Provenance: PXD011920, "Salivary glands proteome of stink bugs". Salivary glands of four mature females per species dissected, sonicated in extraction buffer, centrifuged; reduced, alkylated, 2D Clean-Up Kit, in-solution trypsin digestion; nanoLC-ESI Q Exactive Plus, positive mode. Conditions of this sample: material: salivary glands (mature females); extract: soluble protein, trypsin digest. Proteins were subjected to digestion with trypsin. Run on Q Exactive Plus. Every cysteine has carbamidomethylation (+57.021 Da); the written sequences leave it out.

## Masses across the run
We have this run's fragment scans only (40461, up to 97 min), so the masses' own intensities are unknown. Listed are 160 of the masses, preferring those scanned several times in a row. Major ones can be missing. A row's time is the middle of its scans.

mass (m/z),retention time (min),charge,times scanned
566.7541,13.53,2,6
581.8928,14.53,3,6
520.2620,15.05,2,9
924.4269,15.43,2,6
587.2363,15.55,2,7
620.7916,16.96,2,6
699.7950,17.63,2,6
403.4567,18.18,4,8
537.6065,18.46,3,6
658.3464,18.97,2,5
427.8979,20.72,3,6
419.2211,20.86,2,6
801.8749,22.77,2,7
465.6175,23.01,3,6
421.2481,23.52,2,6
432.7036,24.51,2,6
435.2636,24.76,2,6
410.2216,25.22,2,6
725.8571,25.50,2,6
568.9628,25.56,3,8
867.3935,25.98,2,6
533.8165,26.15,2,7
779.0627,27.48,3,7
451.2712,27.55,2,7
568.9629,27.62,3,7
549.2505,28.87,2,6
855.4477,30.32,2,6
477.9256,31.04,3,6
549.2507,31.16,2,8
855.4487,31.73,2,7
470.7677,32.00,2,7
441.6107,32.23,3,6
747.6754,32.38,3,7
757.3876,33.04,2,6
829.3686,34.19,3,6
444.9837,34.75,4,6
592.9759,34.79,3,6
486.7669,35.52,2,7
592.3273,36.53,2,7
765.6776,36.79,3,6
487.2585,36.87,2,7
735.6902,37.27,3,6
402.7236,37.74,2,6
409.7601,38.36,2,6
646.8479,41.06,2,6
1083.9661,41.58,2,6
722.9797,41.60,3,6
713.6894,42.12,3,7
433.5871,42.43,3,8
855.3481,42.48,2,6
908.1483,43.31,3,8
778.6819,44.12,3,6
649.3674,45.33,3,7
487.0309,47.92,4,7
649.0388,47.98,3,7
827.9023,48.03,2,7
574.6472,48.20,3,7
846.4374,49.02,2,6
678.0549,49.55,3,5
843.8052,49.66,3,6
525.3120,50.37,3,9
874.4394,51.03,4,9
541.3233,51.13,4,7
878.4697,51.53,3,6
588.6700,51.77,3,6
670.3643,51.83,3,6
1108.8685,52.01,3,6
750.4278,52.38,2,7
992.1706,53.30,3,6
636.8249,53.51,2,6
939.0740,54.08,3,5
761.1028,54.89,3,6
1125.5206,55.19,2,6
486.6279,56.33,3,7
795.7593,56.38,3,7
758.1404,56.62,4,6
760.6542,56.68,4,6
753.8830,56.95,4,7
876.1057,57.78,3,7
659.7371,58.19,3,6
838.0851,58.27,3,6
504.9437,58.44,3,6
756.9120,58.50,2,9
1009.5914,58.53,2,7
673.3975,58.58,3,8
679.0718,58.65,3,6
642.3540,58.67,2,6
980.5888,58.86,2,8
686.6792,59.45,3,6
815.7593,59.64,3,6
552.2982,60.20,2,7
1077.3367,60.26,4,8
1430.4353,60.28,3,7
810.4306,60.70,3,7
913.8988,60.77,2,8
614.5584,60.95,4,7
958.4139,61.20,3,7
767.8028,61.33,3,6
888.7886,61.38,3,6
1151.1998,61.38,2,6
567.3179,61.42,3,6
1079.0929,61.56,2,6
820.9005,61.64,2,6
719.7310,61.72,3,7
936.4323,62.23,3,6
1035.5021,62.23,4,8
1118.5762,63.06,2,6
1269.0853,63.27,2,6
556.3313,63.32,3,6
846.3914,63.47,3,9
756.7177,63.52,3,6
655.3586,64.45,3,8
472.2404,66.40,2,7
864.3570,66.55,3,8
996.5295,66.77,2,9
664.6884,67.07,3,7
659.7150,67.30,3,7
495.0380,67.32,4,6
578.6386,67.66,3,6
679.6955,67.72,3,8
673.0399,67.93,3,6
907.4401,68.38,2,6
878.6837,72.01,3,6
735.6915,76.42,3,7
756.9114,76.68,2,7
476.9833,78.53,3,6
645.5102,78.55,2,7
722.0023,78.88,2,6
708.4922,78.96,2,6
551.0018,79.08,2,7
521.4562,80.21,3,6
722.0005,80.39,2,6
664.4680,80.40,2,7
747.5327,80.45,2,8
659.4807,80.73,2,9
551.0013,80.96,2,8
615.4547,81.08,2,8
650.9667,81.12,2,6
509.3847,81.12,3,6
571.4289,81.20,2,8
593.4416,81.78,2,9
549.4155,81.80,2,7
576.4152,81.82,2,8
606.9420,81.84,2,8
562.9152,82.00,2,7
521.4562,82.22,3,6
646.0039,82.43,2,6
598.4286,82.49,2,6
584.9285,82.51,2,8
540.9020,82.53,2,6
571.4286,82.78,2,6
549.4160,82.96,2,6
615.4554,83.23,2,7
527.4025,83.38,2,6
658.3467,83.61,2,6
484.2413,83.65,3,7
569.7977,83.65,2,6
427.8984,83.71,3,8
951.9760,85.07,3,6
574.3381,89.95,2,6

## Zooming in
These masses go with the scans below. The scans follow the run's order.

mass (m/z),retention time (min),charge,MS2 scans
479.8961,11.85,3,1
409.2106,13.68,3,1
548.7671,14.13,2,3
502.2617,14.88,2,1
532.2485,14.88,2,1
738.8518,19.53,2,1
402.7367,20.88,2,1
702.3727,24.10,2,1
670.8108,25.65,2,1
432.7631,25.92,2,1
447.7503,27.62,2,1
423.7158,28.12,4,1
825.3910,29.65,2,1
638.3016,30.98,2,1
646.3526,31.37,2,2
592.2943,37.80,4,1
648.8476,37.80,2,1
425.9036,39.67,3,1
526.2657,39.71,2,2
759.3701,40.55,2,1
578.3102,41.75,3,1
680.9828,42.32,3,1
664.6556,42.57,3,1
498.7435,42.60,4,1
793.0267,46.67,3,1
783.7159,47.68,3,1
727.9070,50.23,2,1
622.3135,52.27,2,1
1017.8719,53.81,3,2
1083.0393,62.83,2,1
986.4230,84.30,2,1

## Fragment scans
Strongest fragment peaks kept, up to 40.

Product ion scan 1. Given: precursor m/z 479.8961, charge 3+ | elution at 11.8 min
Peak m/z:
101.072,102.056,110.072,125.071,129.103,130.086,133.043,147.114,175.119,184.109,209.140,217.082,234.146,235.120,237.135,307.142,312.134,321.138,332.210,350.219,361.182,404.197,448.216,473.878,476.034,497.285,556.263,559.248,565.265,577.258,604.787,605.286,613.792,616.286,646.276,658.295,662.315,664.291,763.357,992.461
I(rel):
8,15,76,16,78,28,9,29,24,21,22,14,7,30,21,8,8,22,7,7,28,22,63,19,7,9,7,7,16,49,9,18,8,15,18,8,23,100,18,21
Leading candidate: NPPHTQVSESGER (prob. 0.99)
Assignments: 101.07 = imm(Q), 102.06 = imm(E), 110.07 = imm(H), 175.12 = y1, 184.11 = a2, 217.08 = internal-SE, 235.12 = internal-PH, 361.18 = y3, 448.22 = y4, 556.26 = y10-H2O 2+, 559.25 = y5-H2O, 565.27 = y10 2+, 577.26 = y5, 604.79 = y11-H2O 2+, 605.29 = y11-NH3 2+, 613.79 = y11 2+, 646.28 = y6-H2O, 658.30 = b6-NH3, 662.32 = y12 2+, 664.29 = y6, 763.36 = y7, 992.46 = y9

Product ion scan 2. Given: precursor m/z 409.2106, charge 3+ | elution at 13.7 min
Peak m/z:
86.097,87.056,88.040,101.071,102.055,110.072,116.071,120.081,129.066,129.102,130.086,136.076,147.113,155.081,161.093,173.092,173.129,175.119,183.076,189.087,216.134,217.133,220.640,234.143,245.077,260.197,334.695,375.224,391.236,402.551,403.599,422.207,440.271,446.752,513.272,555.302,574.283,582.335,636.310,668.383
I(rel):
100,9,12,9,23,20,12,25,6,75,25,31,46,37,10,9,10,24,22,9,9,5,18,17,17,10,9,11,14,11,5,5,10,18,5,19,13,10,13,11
Leading candidate: EADELIDHKR (prob. 0.95)
Assignments: 86.10 = imm(L/I), 88.04 = imm(D), 102.06 = a1, 110.07 = imm(H), 173.09 = a2, 175.12 = y1, 183.08 = b2-H2O, 220.64 = y3 2+, 245.08 = internal-DE, 334.70 = y5 2+, 391.24 = y6 2+, 440.27 = y3, 446.75 = y7-H2O 2+, 513.27 = y8 2+, 555.30 = y4, 668.38 = y5

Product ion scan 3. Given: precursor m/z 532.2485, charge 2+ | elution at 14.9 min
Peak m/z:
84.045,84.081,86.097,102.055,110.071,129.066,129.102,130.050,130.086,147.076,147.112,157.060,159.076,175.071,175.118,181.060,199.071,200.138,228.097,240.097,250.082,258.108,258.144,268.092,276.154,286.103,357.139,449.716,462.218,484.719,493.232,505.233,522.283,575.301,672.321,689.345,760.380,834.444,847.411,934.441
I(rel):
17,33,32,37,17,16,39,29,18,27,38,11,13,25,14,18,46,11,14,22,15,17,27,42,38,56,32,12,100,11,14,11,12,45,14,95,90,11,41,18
Leading candidate: ESSAGLDQEK (prob. 0.99)
Assignments: 84.05 = imm(E-H2O), 84.08 = imm(K-NH3), 86.10 = imm(L/I), 102.06 = a1, 129.07 = internal-AG, 129.10 = y1-H2O, 130.09 = y1-NH3, 147.08 = internal-SS-CO, 147.11 = y1, 157.06 = internal-SS-H2O, 159.08 = internal-SA, 175.07 = internal-SS, 199.07 = b2-H2O, 240.10 = internal-QE-H2O, 258.11 = internal-QE, 258.14 = y2-H2O, 276.15 = y2, 286.10 = b3-H2O, 357.14 = b4-H2O, 672.32 = y6-NH3, 689.35 = y6, 760.38 = y7, 847.41 = y8, 934.44 = y9

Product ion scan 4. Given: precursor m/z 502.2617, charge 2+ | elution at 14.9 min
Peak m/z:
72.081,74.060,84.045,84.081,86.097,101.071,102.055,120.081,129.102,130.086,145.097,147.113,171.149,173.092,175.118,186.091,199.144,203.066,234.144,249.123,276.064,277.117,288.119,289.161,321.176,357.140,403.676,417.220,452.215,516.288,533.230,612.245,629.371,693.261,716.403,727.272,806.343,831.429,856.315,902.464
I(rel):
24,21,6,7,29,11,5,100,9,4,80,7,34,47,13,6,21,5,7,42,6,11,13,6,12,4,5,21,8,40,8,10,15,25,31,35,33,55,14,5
Leading candidate: TADSLVQNR (prob. 0.99)
Assignments: 72.08 = imm(V), 74.06 = a1, 84.05 = imm(Q-NH3), 86.10 = imm(L/I), 101.07 = imm(Q), 145.10 = a2, 173.09 = b2, 175.12 = y1, 203.07 = internal-DS, 288.12 = b3, 289.16 = y2, 357.14 = b4-H2O, 417.22 = y3, 516.29 = y4, 629.37 = y5, 716.40 = y6, 831.43 = y7, 902.46 = y8

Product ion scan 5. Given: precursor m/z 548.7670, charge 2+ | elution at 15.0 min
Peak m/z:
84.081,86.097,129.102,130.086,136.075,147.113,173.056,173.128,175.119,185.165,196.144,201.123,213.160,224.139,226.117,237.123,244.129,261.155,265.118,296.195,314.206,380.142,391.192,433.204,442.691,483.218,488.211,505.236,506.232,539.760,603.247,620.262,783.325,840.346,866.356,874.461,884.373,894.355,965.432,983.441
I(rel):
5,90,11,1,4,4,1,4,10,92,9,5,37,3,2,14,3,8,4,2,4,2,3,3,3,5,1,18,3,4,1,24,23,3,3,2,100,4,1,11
Leading candidate: IVTYDNSER (prob. 0.99)
Assignments: 86.10 = imm(L/I), 136.08 = imm(Y), 173.13 = internal-VT-CO, 175.12 = y1, 185.17 = a2, 201.12 = internal-VT, 213.16 = b2, 237.12 = internal-TY-CO, 265.12 = internal-TY, 296.20 = b3-H2O, 314.21 = b3, 380.14 = internal-TYD, 391.19 = y3, 442.69 = y7 2+, 483.22 = y8-H2O 2+, 488.21 = y4-NH3, 505.24 = y4, 539.76 = prec-H2O 2+, 620.26 = y5, 783.33 = y6, 866.36 = y7-H2O, 884.37 = y7, 965.43 = y8-H2O, 983.44 = y8

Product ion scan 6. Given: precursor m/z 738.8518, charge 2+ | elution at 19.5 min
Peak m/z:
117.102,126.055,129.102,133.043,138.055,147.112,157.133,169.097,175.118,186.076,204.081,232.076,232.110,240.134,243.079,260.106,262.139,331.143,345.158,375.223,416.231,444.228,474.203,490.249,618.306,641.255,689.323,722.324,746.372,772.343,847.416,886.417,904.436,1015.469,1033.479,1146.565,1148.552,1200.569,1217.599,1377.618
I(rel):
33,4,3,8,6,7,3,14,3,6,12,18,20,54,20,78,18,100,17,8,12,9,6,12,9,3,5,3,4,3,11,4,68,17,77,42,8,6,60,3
Leading candidate: VCAIEGTQQDIDK (prob. 0.99)
Assignments: 129.10 = y1-H2O, 133.04 = imm(C(cam)), 147.11 = y1, 204.08 = internal-CA-CO, 232.08 = internal-CA, 232.11 = a2, 260.11 = b2, 262.14 = y2, 331.14 = b3, 345.16 = internal-CAI, 375.22 = y3, 416.23 = a4, 444.23 = b4, 474.20 = internal-CAIE, 490.25 = y4, 618.31 = y5, 689.32 = y12 2+, 746.37 = y6, 847.42 = y7, 886.42 = y8-H2O, 904.44 = y8, 1015.47 = y9-H2O, 1033.48 = y9, 1146.57 = y10, 1200.57 = y11-NH3, 1217.60 = y11, 1377.62 = y12

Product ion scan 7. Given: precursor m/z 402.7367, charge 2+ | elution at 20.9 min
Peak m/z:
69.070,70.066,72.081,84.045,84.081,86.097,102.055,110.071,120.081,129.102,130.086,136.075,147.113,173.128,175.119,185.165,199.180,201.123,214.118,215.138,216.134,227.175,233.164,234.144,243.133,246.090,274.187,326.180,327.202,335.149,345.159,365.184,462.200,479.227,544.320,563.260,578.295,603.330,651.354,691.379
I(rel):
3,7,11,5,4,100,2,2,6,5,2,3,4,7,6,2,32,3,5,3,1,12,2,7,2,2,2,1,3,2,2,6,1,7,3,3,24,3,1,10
Leading candidate: ILVNMSK (prob. 0.99)
Assignments: 72.08 = imm(V), 84.08 = imm(K-NH3), 86.10 = imm(L/I), 129.10 = y1-H2O, 130.09 = y1-NH3, 147.11 = y1, 199.18 = a2, 214.12 = internal-VN, 216.13 = y2-H2O, 227.18 = b2, 234.14 = y2, 246.09 = internal-NM, 327.20 = internal-LVN, 345.16 = internal-VNM, 365.18 = y3, 462.20 = y4-NH3, 479.23 = y4, 578.30 = y5, 691.38 = y6

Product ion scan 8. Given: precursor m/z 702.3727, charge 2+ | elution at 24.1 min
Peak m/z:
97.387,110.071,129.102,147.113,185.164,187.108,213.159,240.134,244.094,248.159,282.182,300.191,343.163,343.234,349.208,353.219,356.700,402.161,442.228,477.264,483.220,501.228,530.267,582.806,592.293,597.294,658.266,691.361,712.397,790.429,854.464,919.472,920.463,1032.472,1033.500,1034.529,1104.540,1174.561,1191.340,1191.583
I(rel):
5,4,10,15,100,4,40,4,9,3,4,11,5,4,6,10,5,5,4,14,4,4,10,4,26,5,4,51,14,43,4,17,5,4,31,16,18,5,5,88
Leading candidate: LVSANEVVDQTTK (prob. 0.99)
Assignments: 129.10 = y1-H2O, 147.11 = y1, 185.16 = a2, 187.11 = internal-VS, 213.16 = b2, 244.09 = internal-NE, 248.16 = y2, 282.18 = b3-H2O, 300.19 = b3, 343.16 = internal-NEV, 349.21 = y3, 353.22 = b4-H2O, 402.16 = internal-SANE, 442.23 = internal-NEVV, 477.26 = y4, 592.29 = y5, 691.36 = y6, 790.43 = y7, 919.47 = y8, 1104.54 = y10, 1174.56 = y11-NH3, 1191.58 = y11

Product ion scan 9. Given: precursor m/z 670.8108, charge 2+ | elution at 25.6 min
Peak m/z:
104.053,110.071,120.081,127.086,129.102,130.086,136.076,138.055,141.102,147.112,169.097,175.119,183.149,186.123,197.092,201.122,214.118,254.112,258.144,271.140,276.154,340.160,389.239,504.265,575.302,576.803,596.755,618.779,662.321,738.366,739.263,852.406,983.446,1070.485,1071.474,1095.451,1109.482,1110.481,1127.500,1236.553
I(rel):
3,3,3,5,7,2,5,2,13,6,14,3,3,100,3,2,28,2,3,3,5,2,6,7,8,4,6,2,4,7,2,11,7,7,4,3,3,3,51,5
Leading candidate: NVGSMNYADIEK (prob. 0.99)
Assignments: 104.05 = imm(M), 129.10 = y1-H2O, 130.09 = y1-NH3, 136.08 = imm(Y), 147.11 = y1, 186.12 = a2, 197.09 = b2-NH3, 214.12 = b2, 254.11 = b3-NH3, 258.14 = y2-H2O, 271.14 = b3, 276.15 = y2, 340.16 = b4-H2O, 389.24 = y3, 504.27 = y4, 575.30 = y5, 738.37 = y6, 852.41 = y7, 983.45 = y8, 1070.49 = y9, 1109.48 = y10-H2O, 1110.48 = y10-NH3, 1127.50 = y10

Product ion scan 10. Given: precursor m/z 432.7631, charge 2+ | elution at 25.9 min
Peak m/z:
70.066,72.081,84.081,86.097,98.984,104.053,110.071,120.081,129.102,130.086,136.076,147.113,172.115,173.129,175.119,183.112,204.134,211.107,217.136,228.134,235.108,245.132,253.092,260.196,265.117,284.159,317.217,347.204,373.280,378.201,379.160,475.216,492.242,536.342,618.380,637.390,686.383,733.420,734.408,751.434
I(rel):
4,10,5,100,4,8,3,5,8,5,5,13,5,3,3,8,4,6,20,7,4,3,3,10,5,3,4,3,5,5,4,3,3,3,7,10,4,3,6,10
Leading candidate: LNTYIIK (prob. 0.99)
Assignments: 84.08 = imm(K-NH3), 86.10 = imm(L/I), 129.10 = y1-H2O, 130.09 = y1-NH3, 136.08 = imm(Y), 147.11 = y1, 211.11 = b2-NH3, 228.13 = b2, 260.20 = y2, 265.12 = internal-TY, 373.28 = y3, 378.20 = internal-TYI, 379.16 = internal-NTY, 475.22 = b4-NH3, 492.24 = b4, 536.34 = y4, 637.39 = y5, 733.42 = y6-H2O, 734.41 = y6-NH3, 751.43 = y6

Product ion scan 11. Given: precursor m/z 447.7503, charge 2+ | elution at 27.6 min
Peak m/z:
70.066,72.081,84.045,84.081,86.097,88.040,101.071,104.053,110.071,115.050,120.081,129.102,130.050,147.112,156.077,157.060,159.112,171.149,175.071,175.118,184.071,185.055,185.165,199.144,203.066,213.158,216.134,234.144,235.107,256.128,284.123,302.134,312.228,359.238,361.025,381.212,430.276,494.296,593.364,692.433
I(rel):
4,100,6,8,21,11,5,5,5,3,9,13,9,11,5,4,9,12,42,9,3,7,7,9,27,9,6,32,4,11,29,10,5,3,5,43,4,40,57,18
Leading candidate: DSVVIFSK (prob. 0.99)
Assignments: 72.08 = imm(V), 84.08 = imm(K-NH3), 86.10 = imm(L/I), 88.04 = a1, 120.08 = imm(F), 129.10 = y1-H2O, 147.11 = y1, 171.15 = internal-VV-CO, 175.07 = a2, 185.06 = b2-H2O, 185.17 = internal-VI-CO, 199.14 = internal-VV, 203.07 = b2, 213.16 = internal-VI, 216.13 = y2-H2O, 234.14 = y2, 235.11 = internal-FS, 284.12 = b3-H2O, 302.13 = b3, 312.23 = internal-VVI, 381.21 = y3, 494.30 = y4, 593.36 = y5, 692.43 = y6

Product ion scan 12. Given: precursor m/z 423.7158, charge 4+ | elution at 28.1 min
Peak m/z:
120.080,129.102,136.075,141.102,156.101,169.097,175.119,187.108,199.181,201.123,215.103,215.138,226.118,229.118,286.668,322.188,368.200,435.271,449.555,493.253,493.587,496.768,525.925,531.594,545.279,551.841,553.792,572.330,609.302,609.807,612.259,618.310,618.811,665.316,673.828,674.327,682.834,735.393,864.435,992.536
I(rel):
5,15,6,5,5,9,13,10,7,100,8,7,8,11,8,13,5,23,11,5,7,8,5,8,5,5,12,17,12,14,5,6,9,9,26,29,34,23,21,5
Leading candidate: VDIEENKEYHLFR (prob. 0.99)
Assignments: 120.08 = imm(F), 136.08 = imm(Y), 175.12 = y1, 187.11 = a2, 201.12 = internal-DI-CO, 215.10 = b2, 229.12 = internal-DI, 286.67 = y4 2+, 322.19 = y2, 368.20 = y5 2+, 435.27 = y3, 493.25 = y11 3+, 493.59 = y11 3+ isotope, 496.77 = y7 2+, 531.59 = y12 3+, 545.28 = y8-NH3 2+, 553.79 = y8 2+, 572.33 = y4, 609.30 = y9-H2O 2+, 609.81 = y9-H2O 2+ isotope, 618.31 = y9 2+, 618.81 = y9 2+ isotope, 673.83 = y10-H2O 2+, 674.33 = y10-H2O 2+ isotope, 682.83 = y10 2+, 735.39 = y5, 864.44 = y6, 992.54 = y7

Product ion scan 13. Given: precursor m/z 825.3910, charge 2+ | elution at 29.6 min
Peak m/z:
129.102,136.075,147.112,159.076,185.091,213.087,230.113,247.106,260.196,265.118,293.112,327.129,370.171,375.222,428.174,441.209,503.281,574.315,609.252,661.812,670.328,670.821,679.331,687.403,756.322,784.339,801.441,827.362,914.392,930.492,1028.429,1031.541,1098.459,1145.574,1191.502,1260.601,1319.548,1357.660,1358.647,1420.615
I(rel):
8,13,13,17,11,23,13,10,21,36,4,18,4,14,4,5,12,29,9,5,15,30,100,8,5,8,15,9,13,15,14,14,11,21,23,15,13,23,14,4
Leading candidate: EYPDNTENIAQDLK (prob. 0.90)
Assignments: 129.10 = y1-H2O, 136.08 = imm(Y), 147.11 = y1, 185.09 = internal-PD-CO, 213.09 = internal-PD, 260.20 = y2, 265.12 = a2, 293.11 = b2, 327.13 = internal-PDN, 375.22 = y3, 428.17 = internal-PDNT, 503.28 = y4, 574.32 = y5, 670.33 = y12-H2O 2+, 670.82 = y12-NH3 2+, 679.33 = y12 2+, 687.40 = y6, 801.44 = y7, 930.49 = y8, 1031.54 = y9, 1145.57 = y10, 1260.60 = y11, 1357.66 = y12
Likely interfering peptide: TGATGAYNSAFDDMTK, charge 2, m/z 825.36; its peaks: 159.08 = b2, 230.11 = b3, 609.25 = y5, 756.32 = y6, 827.36 = y7, 914.39 = y8, 1028.43 = y9, 1191.50 = y10, 1319.55 = y12

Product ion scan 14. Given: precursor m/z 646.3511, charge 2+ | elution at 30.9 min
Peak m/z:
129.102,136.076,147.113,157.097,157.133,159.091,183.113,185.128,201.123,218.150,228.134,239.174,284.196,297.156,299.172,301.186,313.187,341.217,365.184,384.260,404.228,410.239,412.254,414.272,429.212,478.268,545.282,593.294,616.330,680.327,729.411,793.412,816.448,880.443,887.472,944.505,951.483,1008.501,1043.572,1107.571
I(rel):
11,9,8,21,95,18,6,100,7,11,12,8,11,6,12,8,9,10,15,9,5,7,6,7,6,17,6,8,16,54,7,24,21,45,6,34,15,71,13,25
Leading candidate: AIVGASLSDIM[+15.9949]AK (prob. 0.99)
Assignments: 129.10 = y1-H2O, 147.11 = y1, 157.10 = internal-VG, 157.13 = a2, 185.13 = b2, 201.12 = y2-NH3, 218.15 = y2, 228.13 = internal-VGA, 284.20 = b3, 301.19 = y3-CH4SO, 341.22 = b4, 365.18 = y3, 384.26 = a5, 412.25 = b5, 414.27 = y4-CH4SO, 478.27 = y4, 545.28 = y11-H2O 2+, 593.29 = y5, 616.33 = y6-CH4SO, 680.33 = y6, 729.41 = y7-CH4SO, 793.41 = y7, 816.45 = y8-CH4SO, 880.44 = y8, 944.51 = y10-CH4SO, 951.48 = y9, 1008.50 = y10, 1043.57 = y11-CH4SO, 1107.57 = y11

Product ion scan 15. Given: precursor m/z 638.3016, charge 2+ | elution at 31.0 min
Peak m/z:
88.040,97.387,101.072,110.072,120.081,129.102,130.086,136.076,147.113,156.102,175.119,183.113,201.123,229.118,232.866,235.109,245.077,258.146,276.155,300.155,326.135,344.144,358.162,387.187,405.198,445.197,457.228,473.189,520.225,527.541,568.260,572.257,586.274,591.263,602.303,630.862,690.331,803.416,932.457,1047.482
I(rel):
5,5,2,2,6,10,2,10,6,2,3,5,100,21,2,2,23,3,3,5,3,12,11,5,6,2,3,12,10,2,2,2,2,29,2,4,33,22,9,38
Leading candidate: DIDELVADEEK (prob. 0.99)
Assignments: 88.04 = a1, 129.10 = y1-H2O, 130.09 = y1-NH3, 147.11 = y1, 201.12 = a2, 229.12 = b2, 245.08 = internal-DE, 258.15 = y2-H2O, 276.16 = y2, 326.14 = b3-H2O, 344.14 = b3, 358.16 = internal-IDE, 387.19 = y3-H2O, 405.20 = y3, 457.23 = internal-DELV, 473.19 = b4, 520.23 = y4, 568.26 = b5-H2O, 586.27 = b5, 591.26 = y5, 690.33 = y6, 803.42 = y7, 932.46 = y8, 1047.48 = y9

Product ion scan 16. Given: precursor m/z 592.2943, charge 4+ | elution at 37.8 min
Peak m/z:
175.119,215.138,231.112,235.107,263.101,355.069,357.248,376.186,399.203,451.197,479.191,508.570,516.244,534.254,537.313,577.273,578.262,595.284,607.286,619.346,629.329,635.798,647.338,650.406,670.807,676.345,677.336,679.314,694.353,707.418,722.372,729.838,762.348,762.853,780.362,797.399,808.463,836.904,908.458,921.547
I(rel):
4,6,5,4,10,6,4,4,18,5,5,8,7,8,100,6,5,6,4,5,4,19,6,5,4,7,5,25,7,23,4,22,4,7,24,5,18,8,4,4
Leading candidate: QFGYVVLTTSGGIMDHEEARR (prob. 0.90)
Assignments: 175.12 = y1, 215.14 = internal-LT, 399.20 = y6 2+, 479.19 = b4-NH3, 577.27 = b5-H2O, 578.26 = b5-NH3, 595.28 = b5, 607.29 = y10 2+, 635.80 = y11 2+, 670.81 = y12-NH3 2+, 676.35 = b6-H2O, 679.31 = y12 2+, 694.35 = b6, 729.84 = y13 2+, 780.36 = y14 2+, 797.40 = y6, 836.90 = y15 2+
Likely interfering peptide: FDLTGLPPAPR, charge 2, m/z 592.33; its peaks: 263.10 = b2, 376.19 = b3, 534.25 = b5, 537.31 = y5, 647.34 = b6, 707.42 = y7, 808.46 = y8, 921.55 = y9

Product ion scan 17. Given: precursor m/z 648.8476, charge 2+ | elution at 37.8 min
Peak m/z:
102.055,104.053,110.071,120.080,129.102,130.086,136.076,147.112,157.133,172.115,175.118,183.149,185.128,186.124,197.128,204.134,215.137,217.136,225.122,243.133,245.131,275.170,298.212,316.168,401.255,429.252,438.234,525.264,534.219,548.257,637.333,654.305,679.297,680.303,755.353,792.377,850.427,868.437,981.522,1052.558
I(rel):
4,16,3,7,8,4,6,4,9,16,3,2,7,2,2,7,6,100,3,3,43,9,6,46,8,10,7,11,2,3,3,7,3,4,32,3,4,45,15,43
Leading candidate: MIAILTESYAGK (prob. 0.99)
Assignments: 102.06 = imm(E), 104.05 = imm(M), 129.10 = y1-H2O, 130.09 = y1-NH3, 136.08 = imm(Y), 147.11 = y1, 157.13 = internal-IA-CO, 185.13 = internal-IA, 186.12 = y2-H2O, 197.13 = internal-LT-H2O, 204.13 = y2, 215.14 = internal-LT, 217.14 = a2, 245.13 = b2, 275.17 = y3, 298.21 = internal-IAI, 316.17 = b3, 401.26 = a4, 429.25 = b4, 438.23 = y4, 525.26 = y5, 654.31 = y6, 755.35 = y7, 850.43 = y8-H2O, 868.44 = y8, 981.52 = y9, 1052.56 = y10

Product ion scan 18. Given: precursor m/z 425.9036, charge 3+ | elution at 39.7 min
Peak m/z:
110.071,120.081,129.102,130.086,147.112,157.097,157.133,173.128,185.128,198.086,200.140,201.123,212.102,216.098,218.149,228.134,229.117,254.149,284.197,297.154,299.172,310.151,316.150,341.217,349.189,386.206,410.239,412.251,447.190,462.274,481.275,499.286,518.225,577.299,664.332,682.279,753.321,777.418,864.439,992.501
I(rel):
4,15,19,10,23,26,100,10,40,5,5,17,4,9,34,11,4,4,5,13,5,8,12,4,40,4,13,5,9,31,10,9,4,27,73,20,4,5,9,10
Relative to scan 14, the neutral mass is about 16.00 Da lighter. Shared peaks include scan 14's b2, b3, b4, b5, y1 and y2. Shifted by that mass: that scan's y3 to 349.19, y4 to 462.27, y5 to 577.30, y6 to 664.33, y7 to 777.42.
Leading candidate: AIVGASLSDIMAK (prob. 0.99)
Assignments: 129.10 = y1-H2O, 130.09 = y1-NH3, 147.11 = y1, 157.10 = internal-VG, 157.13 = a2, 185.13 = b2, 198.09 = internal-GAS-H2O, 200.14 = y2-H2O, 201.12 = y2-NH3, 216.10 = internal-GAS, 218.15 = y2, 228.13 = internal-VGA, 229.12 = internal-DI, 284.20 = b3, 316.15 = internal-LSD, 341.22 = b4, 349.19 = y3, 412.25 = b5, 447.19 = internal-SDIM, 462.27 = y4, 481.28 = b6-H2O, 499.29 = b6, 577.30 = y5, 664.33 = y6, 777.42 = y7, 864.44 = y8, 992.50 = y10

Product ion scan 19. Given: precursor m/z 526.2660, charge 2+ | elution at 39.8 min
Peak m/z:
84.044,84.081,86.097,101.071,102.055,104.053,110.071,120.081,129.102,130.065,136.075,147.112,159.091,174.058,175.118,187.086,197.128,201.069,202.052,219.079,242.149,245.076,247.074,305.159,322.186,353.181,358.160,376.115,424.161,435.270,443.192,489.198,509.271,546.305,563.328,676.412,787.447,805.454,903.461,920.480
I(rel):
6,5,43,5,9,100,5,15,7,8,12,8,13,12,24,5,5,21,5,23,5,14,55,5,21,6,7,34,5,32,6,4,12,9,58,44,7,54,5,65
Leading candidate: MDELQLFR (prob. 0.99)
Assignments: 84.04 = imm(E-H2O), 86.10 = imm(L/I), 101.07 = imm(Q), 102.06 = imm(E), 104.05 = imm(M), 120.08 = imm(F), 175.12 = y1, 219.08 = a2, 242.15 = internal-LQ, 245.08 = internal-DE, 247.07 = b2, 305.16 = y2-NH3, 322.19 = y2, 358.16 = internal-DEL, 376.12 = b3, 435.27 = y3, 489.20 = b4, 546.31 = y4-NH3, 563.33 = y4, 676.41 = y5, 787.45 = y6-H2O, 805.45 = y6, 903.46 = y7-NH3, 920.48 = y7

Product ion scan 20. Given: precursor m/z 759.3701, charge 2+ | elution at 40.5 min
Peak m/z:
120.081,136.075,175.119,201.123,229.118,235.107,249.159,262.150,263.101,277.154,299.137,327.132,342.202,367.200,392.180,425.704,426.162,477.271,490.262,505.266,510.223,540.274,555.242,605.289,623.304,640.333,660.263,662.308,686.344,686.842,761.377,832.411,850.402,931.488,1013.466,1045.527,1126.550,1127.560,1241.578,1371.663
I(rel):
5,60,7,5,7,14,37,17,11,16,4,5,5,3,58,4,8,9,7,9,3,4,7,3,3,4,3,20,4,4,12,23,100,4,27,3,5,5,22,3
Leading candidate: YIDLYPTFQDSR (prob. 0.99)
Assignments: 120.08 = imm(F), 136.08 = imm(Y), 175.12 = y1, 201.12 = internal-ID-CO, 229.12 = internal-ID, 249.16 = a2, 262.15 = y2, 277.15 = b2, 342.20 = internal-IDL, 392.18 = b3, 425.70 = y7 2+, 477.27 = a4, 505.27 = b4, 850.40 = y7, 1013.47 = y8, 1126.55 = y9, 1127.56 = y9 isotope, 1241.58 = y10
Likely interfering peptide: DFYYAMNPGATNVAVGDVSER, charge 3, m/z 759.35; its peaks: 263.10 = b2, 426.16 = b3, 490.26 = y4, 605.29 = y5, 660.26 = b5, 662.31 = y6, 761.38 = y7, 832.41 = y8, 931.49 = y9, 1045.53 = y10

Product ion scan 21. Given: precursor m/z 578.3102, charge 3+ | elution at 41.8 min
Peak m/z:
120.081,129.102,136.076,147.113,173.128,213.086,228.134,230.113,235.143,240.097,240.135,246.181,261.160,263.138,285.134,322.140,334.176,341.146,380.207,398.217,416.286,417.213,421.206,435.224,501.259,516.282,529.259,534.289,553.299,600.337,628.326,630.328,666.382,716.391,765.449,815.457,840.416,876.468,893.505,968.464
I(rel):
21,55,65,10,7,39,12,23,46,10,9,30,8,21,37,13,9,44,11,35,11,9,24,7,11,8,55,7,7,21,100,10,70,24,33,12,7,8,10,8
Leading candidate: HFLMVPDQVSYAVVK (prob. 0.99)
Assignments: 120.08 = imm(F), 129.10 = y1-H2O, 136.08 = imm(Y), 147.11 = y1, 173.13 = y3 2+, 213.09 = internal-PD, 228.13 = internal-QV, 246.18 = y2, 261.16 = internal-FL, 285.13 = b2, 322.14 = internal-SYA, 334.18 = internal-YAV, 341.15 = internal-PDQ, 380.21 = b3-H2O, 398.22 = b3, 416.29 = y4, 421.21 = internal-VSYA, 529.26 = b4, 553.30 = y10 2+, 628.33 = b5, 666.38 = y6, 765.45 = y7, 893.51 = y8, 968.46 = b8

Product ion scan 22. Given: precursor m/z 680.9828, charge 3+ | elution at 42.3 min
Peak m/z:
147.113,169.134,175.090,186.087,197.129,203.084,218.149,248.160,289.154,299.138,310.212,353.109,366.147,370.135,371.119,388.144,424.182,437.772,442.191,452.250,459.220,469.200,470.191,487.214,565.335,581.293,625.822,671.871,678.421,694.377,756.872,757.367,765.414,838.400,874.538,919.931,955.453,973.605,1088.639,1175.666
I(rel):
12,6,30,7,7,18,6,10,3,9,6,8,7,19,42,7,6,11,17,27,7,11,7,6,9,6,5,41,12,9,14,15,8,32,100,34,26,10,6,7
Leading candidate: MAYYFDRDDVALEGFTK (prob. 0.99)
Assignments: 147.11 = y1, 175.09 = a2, 203.08 = b2, 248.16 = y2, 366.15 = b3, 452.25 = y4, 581.29 = y5, 625.82 = y11 2+, 694.38 = y6, 756.87 = y13 2+, 757.37 = y13 2+ isotope, 765.41 = y7, 838.40 = y14 2+, 919.93 = y15 2+, 955.45 = y16 2+

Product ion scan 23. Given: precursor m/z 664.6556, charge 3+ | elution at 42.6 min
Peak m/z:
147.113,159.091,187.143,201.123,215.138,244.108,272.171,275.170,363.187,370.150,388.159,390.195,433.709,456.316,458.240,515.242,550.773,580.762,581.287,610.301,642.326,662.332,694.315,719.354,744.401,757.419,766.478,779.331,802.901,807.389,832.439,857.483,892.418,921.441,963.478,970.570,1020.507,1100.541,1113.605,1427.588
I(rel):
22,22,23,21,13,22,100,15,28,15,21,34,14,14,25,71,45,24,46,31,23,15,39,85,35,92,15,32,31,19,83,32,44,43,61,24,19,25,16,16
Leading candidate: YSHYDLIHMIGGIESEK (prob. 0.99)
Assignments: 147.11 = y1, 363.19 = y3, 370.15 = b3-H2O, 388.16 = b3, 515.24 = b8 2+, 550.77 = y10 2+, 580.76 = b9 2+, 581.29 = y15 3+, 610.30 = y16 3+, 662.33 = y6, 719.35 = y7, 779.33 = b6, 802.90 = y14 2+, 832.44 = y8, 892.42 = b7, 963.48 = y9, 1100.54 = y10

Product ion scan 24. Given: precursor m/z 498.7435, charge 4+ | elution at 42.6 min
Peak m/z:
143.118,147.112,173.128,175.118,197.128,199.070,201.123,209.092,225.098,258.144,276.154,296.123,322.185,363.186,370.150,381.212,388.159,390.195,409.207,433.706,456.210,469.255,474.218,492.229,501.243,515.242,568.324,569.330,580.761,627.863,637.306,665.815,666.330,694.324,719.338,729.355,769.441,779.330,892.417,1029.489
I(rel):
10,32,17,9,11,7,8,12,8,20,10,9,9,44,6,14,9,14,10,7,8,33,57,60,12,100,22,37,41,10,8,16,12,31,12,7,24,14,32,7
The same neutral mass as scan 23, at another charge and at about the same time. Shared peaks include scan 23's b3, b6, b7, b8 2+, b9 2+, y1 and y3.
Leading candidate: YSHYDLIHMIGGIESEK (prob. 0.99)
Assignments: 147.11 = y1, 225.10 = internal-SH, 258.14 = y2-H2O, 276.15 = y2, 363.19 = y3, 370.15 = b3-H2O, 388.16 = b3, 474.22 = y4-H2O, 492.23 = y4, 515.24 = b8 2+, 580.76 = b9 2+, 637.31 = b10 2+, 665.82 = b11 2+, 694.32 = b12 2+, 779.33 = b6, 892.42 = b7

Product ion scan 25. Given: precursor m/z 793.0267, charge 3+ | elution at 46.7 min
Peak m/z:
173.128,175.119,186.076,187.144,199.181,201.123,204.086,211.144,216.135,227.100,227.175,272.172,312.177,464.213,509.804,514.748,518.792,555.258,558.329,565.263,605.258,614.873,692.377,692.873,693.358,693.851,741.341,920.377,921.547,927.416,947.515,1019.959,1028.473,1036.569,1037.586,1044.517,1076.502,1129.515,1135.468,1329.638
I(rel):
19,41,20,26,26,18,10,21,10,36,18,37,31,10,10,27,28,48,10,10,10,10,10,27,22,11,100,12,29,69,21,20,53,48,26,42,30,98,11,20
Leading candidate: MSKEEWEQSITTWWNEHR (prob. 0.99)
Assignments: 173.13 = internal-SI-CO, 175.12 = y1, 201.12 = internal-SI, 216.14 = internal-SK, 312.18 = y2, 464.21 = y6 2+, 555.26 = y4, 565.26 = y8 2+, 605.26 = b5, 741.34 = y5, 920.38 = b7, 927.42 = y6, 1028.47 = y7, 1129.52 = y8, 1135.47 = b9, 1329.64 = y10

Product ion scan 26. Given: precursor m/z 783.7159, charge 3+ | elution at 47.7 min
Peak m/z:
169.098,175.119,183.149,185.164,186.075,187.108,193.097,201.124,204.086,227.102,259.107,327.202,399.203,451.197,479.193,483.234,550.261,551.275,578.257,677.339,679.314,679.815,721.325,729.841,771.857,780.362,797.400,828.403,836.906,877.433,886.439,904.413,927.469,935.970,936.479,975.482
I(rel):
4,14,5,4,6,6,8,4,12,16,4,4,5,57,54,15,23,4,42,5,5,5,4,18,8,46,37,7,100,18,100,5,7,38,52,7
Relative to scan 16, this peptide measures about 17.02 Da lighter. Shared peaks include scan 16's y1, y6, y6 2+, y12 2+, y13 2+, y14 2+ and y15 2+. Moved by the same mass: scan 16's b5 to 578.26.
Leading candidate: [-17.0265]-QFGYVVLTTSGGIMDHEEARR (prob. 0.90)
Assignments: 175.12 = y1, 259.11 = b2, 399.20 = y6 2+, 451.20 = a4, 479.19 = b4, 550.26 = a5, 578.26 = b5, 679.31 = y12 2+, 679.82 = y12 2+ isotope, 721.33 = y13-NH3 2+, 729.84 = y13 2+, 771.86 = y14-NH3 2+, 780.36 = y14 2+, 797.40 = y6, 828.40 = y15-NH3 2+, 836.91 = y15 2+, 877.43 = y16-H2O 2+, 886.44 = y16 2+, 927.47 = y17-NH3 2+, 935.97 = y17 2+, 936.48 = y17 2+ isotope, 975.48 = b9-NH3

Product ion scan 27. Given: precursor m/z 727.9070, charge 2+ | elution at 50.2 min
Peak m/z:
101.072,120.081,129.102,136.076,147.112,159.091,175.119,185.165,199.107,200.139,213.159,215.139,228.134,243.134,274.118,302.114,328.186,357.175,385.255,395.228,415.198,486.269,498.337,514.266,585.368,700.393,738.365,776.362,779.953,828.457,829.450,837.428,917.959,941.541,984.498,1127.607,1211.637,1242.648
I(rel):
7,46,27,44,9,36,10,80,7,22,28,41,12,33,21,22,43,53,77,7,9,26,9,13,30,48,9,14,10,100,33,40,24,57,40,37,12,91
Leading candidate: IVDWLQDSIPLR (prob. 0.99)
Assignments: 101.07 = imm(Q), 159.09 = imm(W), 175.12 = y1, 185.17 = a2, 213.16 = b2, 274.12 = internal-DW-CO, 302.11 = internal-DW, 328.19 = b3, 357.18 = internal-LQD, 385.26 = y3, 415.20 = internal-DWL, 486.27 = a4, 498.34 = y4, 514.27 = b4, 585.37 = y5, 700.39 = y6, 828.46 = y7, 941.54 = y8, 1127.61 = y9, 1242.65 = y10

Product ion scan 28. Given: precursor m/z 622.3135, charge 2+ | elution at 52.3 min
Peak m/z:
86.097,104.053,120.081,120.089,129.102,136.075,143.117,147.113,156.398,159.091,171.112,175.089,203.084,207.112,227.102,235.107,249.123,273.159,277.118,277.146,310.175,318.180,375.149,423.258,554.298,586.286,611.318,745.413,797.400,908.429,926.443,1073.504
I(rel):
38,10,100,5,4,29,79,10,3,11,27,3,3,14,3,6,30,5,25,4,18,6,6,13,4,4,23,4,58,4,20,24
Leading candidate: GIFEWGMLYK (prob. 0.99)
Assignments: 86.10 = imm(L/I), 104.05 = imm(M), 120.08 = imm(F), 129.10 = y1-H2O, 136.08 = imm(Y), 143.12 = a2, 147.11 = y1, 159.09 = imm(W), 171.11 = b2, 249.12 = internal-FE-CO, 277.12 = internal-FE, 310.18 = y2, 318.18 = b3, 375.15 = internal-WGM, 423.26 = y3, 554.30 = y4, 611.32 = y5, 797.40 = y6, 908.43 = y7-H2O, 926.44 = y7, 1073.50 = y8

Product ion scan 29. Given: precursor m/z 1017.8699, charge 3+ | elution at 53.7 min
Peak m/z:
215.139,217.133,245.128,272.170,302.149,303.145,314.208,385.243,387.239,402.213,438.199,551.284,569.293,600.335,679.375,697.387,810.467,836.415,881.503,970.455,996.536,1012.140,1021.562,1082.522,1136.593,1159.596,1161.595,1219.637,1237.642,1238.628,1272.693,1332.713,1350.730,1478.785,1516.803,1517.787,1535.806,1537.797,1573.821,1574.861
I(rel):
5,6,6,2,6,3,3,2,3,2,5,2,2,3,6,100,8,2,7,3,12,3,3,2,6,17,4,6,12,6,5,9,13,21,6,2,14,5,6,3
Leading candidate: unidentified

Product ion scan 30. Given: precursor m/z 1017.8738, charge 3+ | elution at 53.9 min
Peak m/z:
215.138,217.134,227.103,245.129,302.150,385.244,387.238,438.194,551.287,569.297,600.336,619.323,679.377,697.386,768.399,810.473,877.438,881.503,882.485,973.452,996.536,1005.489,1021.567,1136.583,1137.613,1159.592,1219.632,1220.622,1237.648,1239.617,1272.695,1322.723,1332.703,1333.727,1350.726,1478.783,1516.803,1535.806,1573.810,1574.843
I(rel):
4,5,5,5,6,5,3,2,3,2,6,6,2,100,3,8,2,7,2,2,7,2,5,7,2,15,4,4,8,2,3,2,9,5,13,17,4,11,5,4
Leading candidate: unidentified

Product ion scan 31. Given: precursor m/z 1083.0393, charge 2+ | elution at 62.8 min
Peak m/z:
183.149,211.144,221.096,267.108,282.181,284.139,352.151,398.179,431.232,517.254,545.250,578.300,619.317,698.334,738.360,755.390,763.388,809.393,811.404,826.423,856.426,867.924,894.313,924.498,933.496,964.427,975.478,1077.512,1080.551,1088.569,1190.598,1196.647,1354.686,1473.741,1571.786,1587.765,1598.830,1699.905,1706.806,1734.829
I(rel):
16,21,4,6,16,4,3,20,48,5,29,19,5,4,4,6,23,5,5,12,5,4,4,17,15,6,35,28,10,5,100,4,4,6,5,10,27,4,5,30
Leading candidate: HEPVGVCGQIIPWNFPLAM (prob. 0.99)
Assignments: 183.15 = internal-IP-CO, 211.14 = internal-IP, 221.10 = y2, 267.11 = b2, 282.18 = internal-PLA, 284.14 = internal-PW, 398.18 = internal-PWN, 431.23 = y4, 545.25 = internal-PWNF, 578.30 = y5, 619.32 = b6, 755.39 = internal-PWNFPL, 867.92 = b15 2+, 964.43 = b9, 975.48 = y8, 1077.51 = b10, 1088.57 = y9, 1190.60 = b11, 1473.74 = b13, 1587.77 = b14, 1734.83 = b15

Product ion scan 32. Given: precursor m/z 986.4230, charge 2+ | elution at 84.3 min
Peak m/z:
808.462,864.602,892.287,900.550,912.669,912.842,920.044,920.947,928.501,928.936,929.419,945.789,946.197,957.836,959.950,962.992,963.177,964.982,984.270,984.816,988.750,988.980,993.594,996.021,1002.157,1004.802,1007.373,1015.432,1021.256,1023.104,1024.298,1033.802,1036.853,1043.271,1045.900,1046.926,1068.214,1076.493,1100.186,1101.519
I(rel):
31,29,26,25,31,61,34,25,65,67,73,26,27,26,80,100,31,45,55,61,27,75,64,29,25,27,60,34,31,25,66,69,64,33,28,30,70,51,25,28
Leading candidate: no reliable match

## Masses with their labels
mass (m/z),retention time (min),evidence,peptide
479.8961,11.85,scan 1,NPPHTQVSESGER
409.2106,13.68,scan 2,EADELIDHKR
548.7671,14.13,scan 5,IVTYDNSER
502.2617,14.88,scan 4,TADSLVQNR
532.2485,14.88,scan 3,ESSAGLDQEK
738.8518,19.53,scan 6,VCAIEGTQQDIDK
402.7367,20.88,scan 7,ILVNMSK
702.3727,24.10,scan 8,LVSANEVVDQTTK
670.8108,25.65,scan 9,NVGSMNYADIEK
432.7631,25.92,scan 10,LNTYIIK
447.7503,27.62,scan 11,DSVVIFSK
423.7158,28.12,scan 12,VDIEENKEYHLFR
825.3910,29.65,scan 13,EYPDNTENIAQDLK
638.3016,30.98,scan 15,DIDELVADEEK
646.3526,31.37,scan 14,AIVGASLSDIM[+15.9949]AK
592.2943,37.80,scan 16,QFGYVVLTTSGGIMDHEEARR
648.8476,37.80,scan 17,MIAILTESYAGK
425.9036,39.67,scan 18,AIVGASLSDIMAK
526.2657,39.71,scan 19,MDELQLFR
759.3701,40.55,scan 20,YIDLYPTFQDSR
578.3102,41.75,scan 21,HFLMVPDQVSYAVVK
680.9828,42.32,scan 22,MAYYFDRDDVALEGFTK
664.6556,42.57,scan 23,YSHYDLIHMIGGIESEK
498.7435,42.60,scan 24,YSHYDLIHMIGGIESEK
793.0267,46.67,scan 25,MSKEEWEQSITTWWNEHR
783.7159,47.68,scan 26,[-17.0265]-QFGYVVLTTSGGIMDHEEARR
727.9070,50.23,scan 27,IVDWLQDSIPLR
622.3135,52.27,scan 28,GIFEWGMLYK
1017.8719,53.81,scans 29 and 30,unknown
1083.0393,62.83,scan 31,HEPVGVCGQIIPWNFPLAM
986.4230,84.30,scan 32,unknown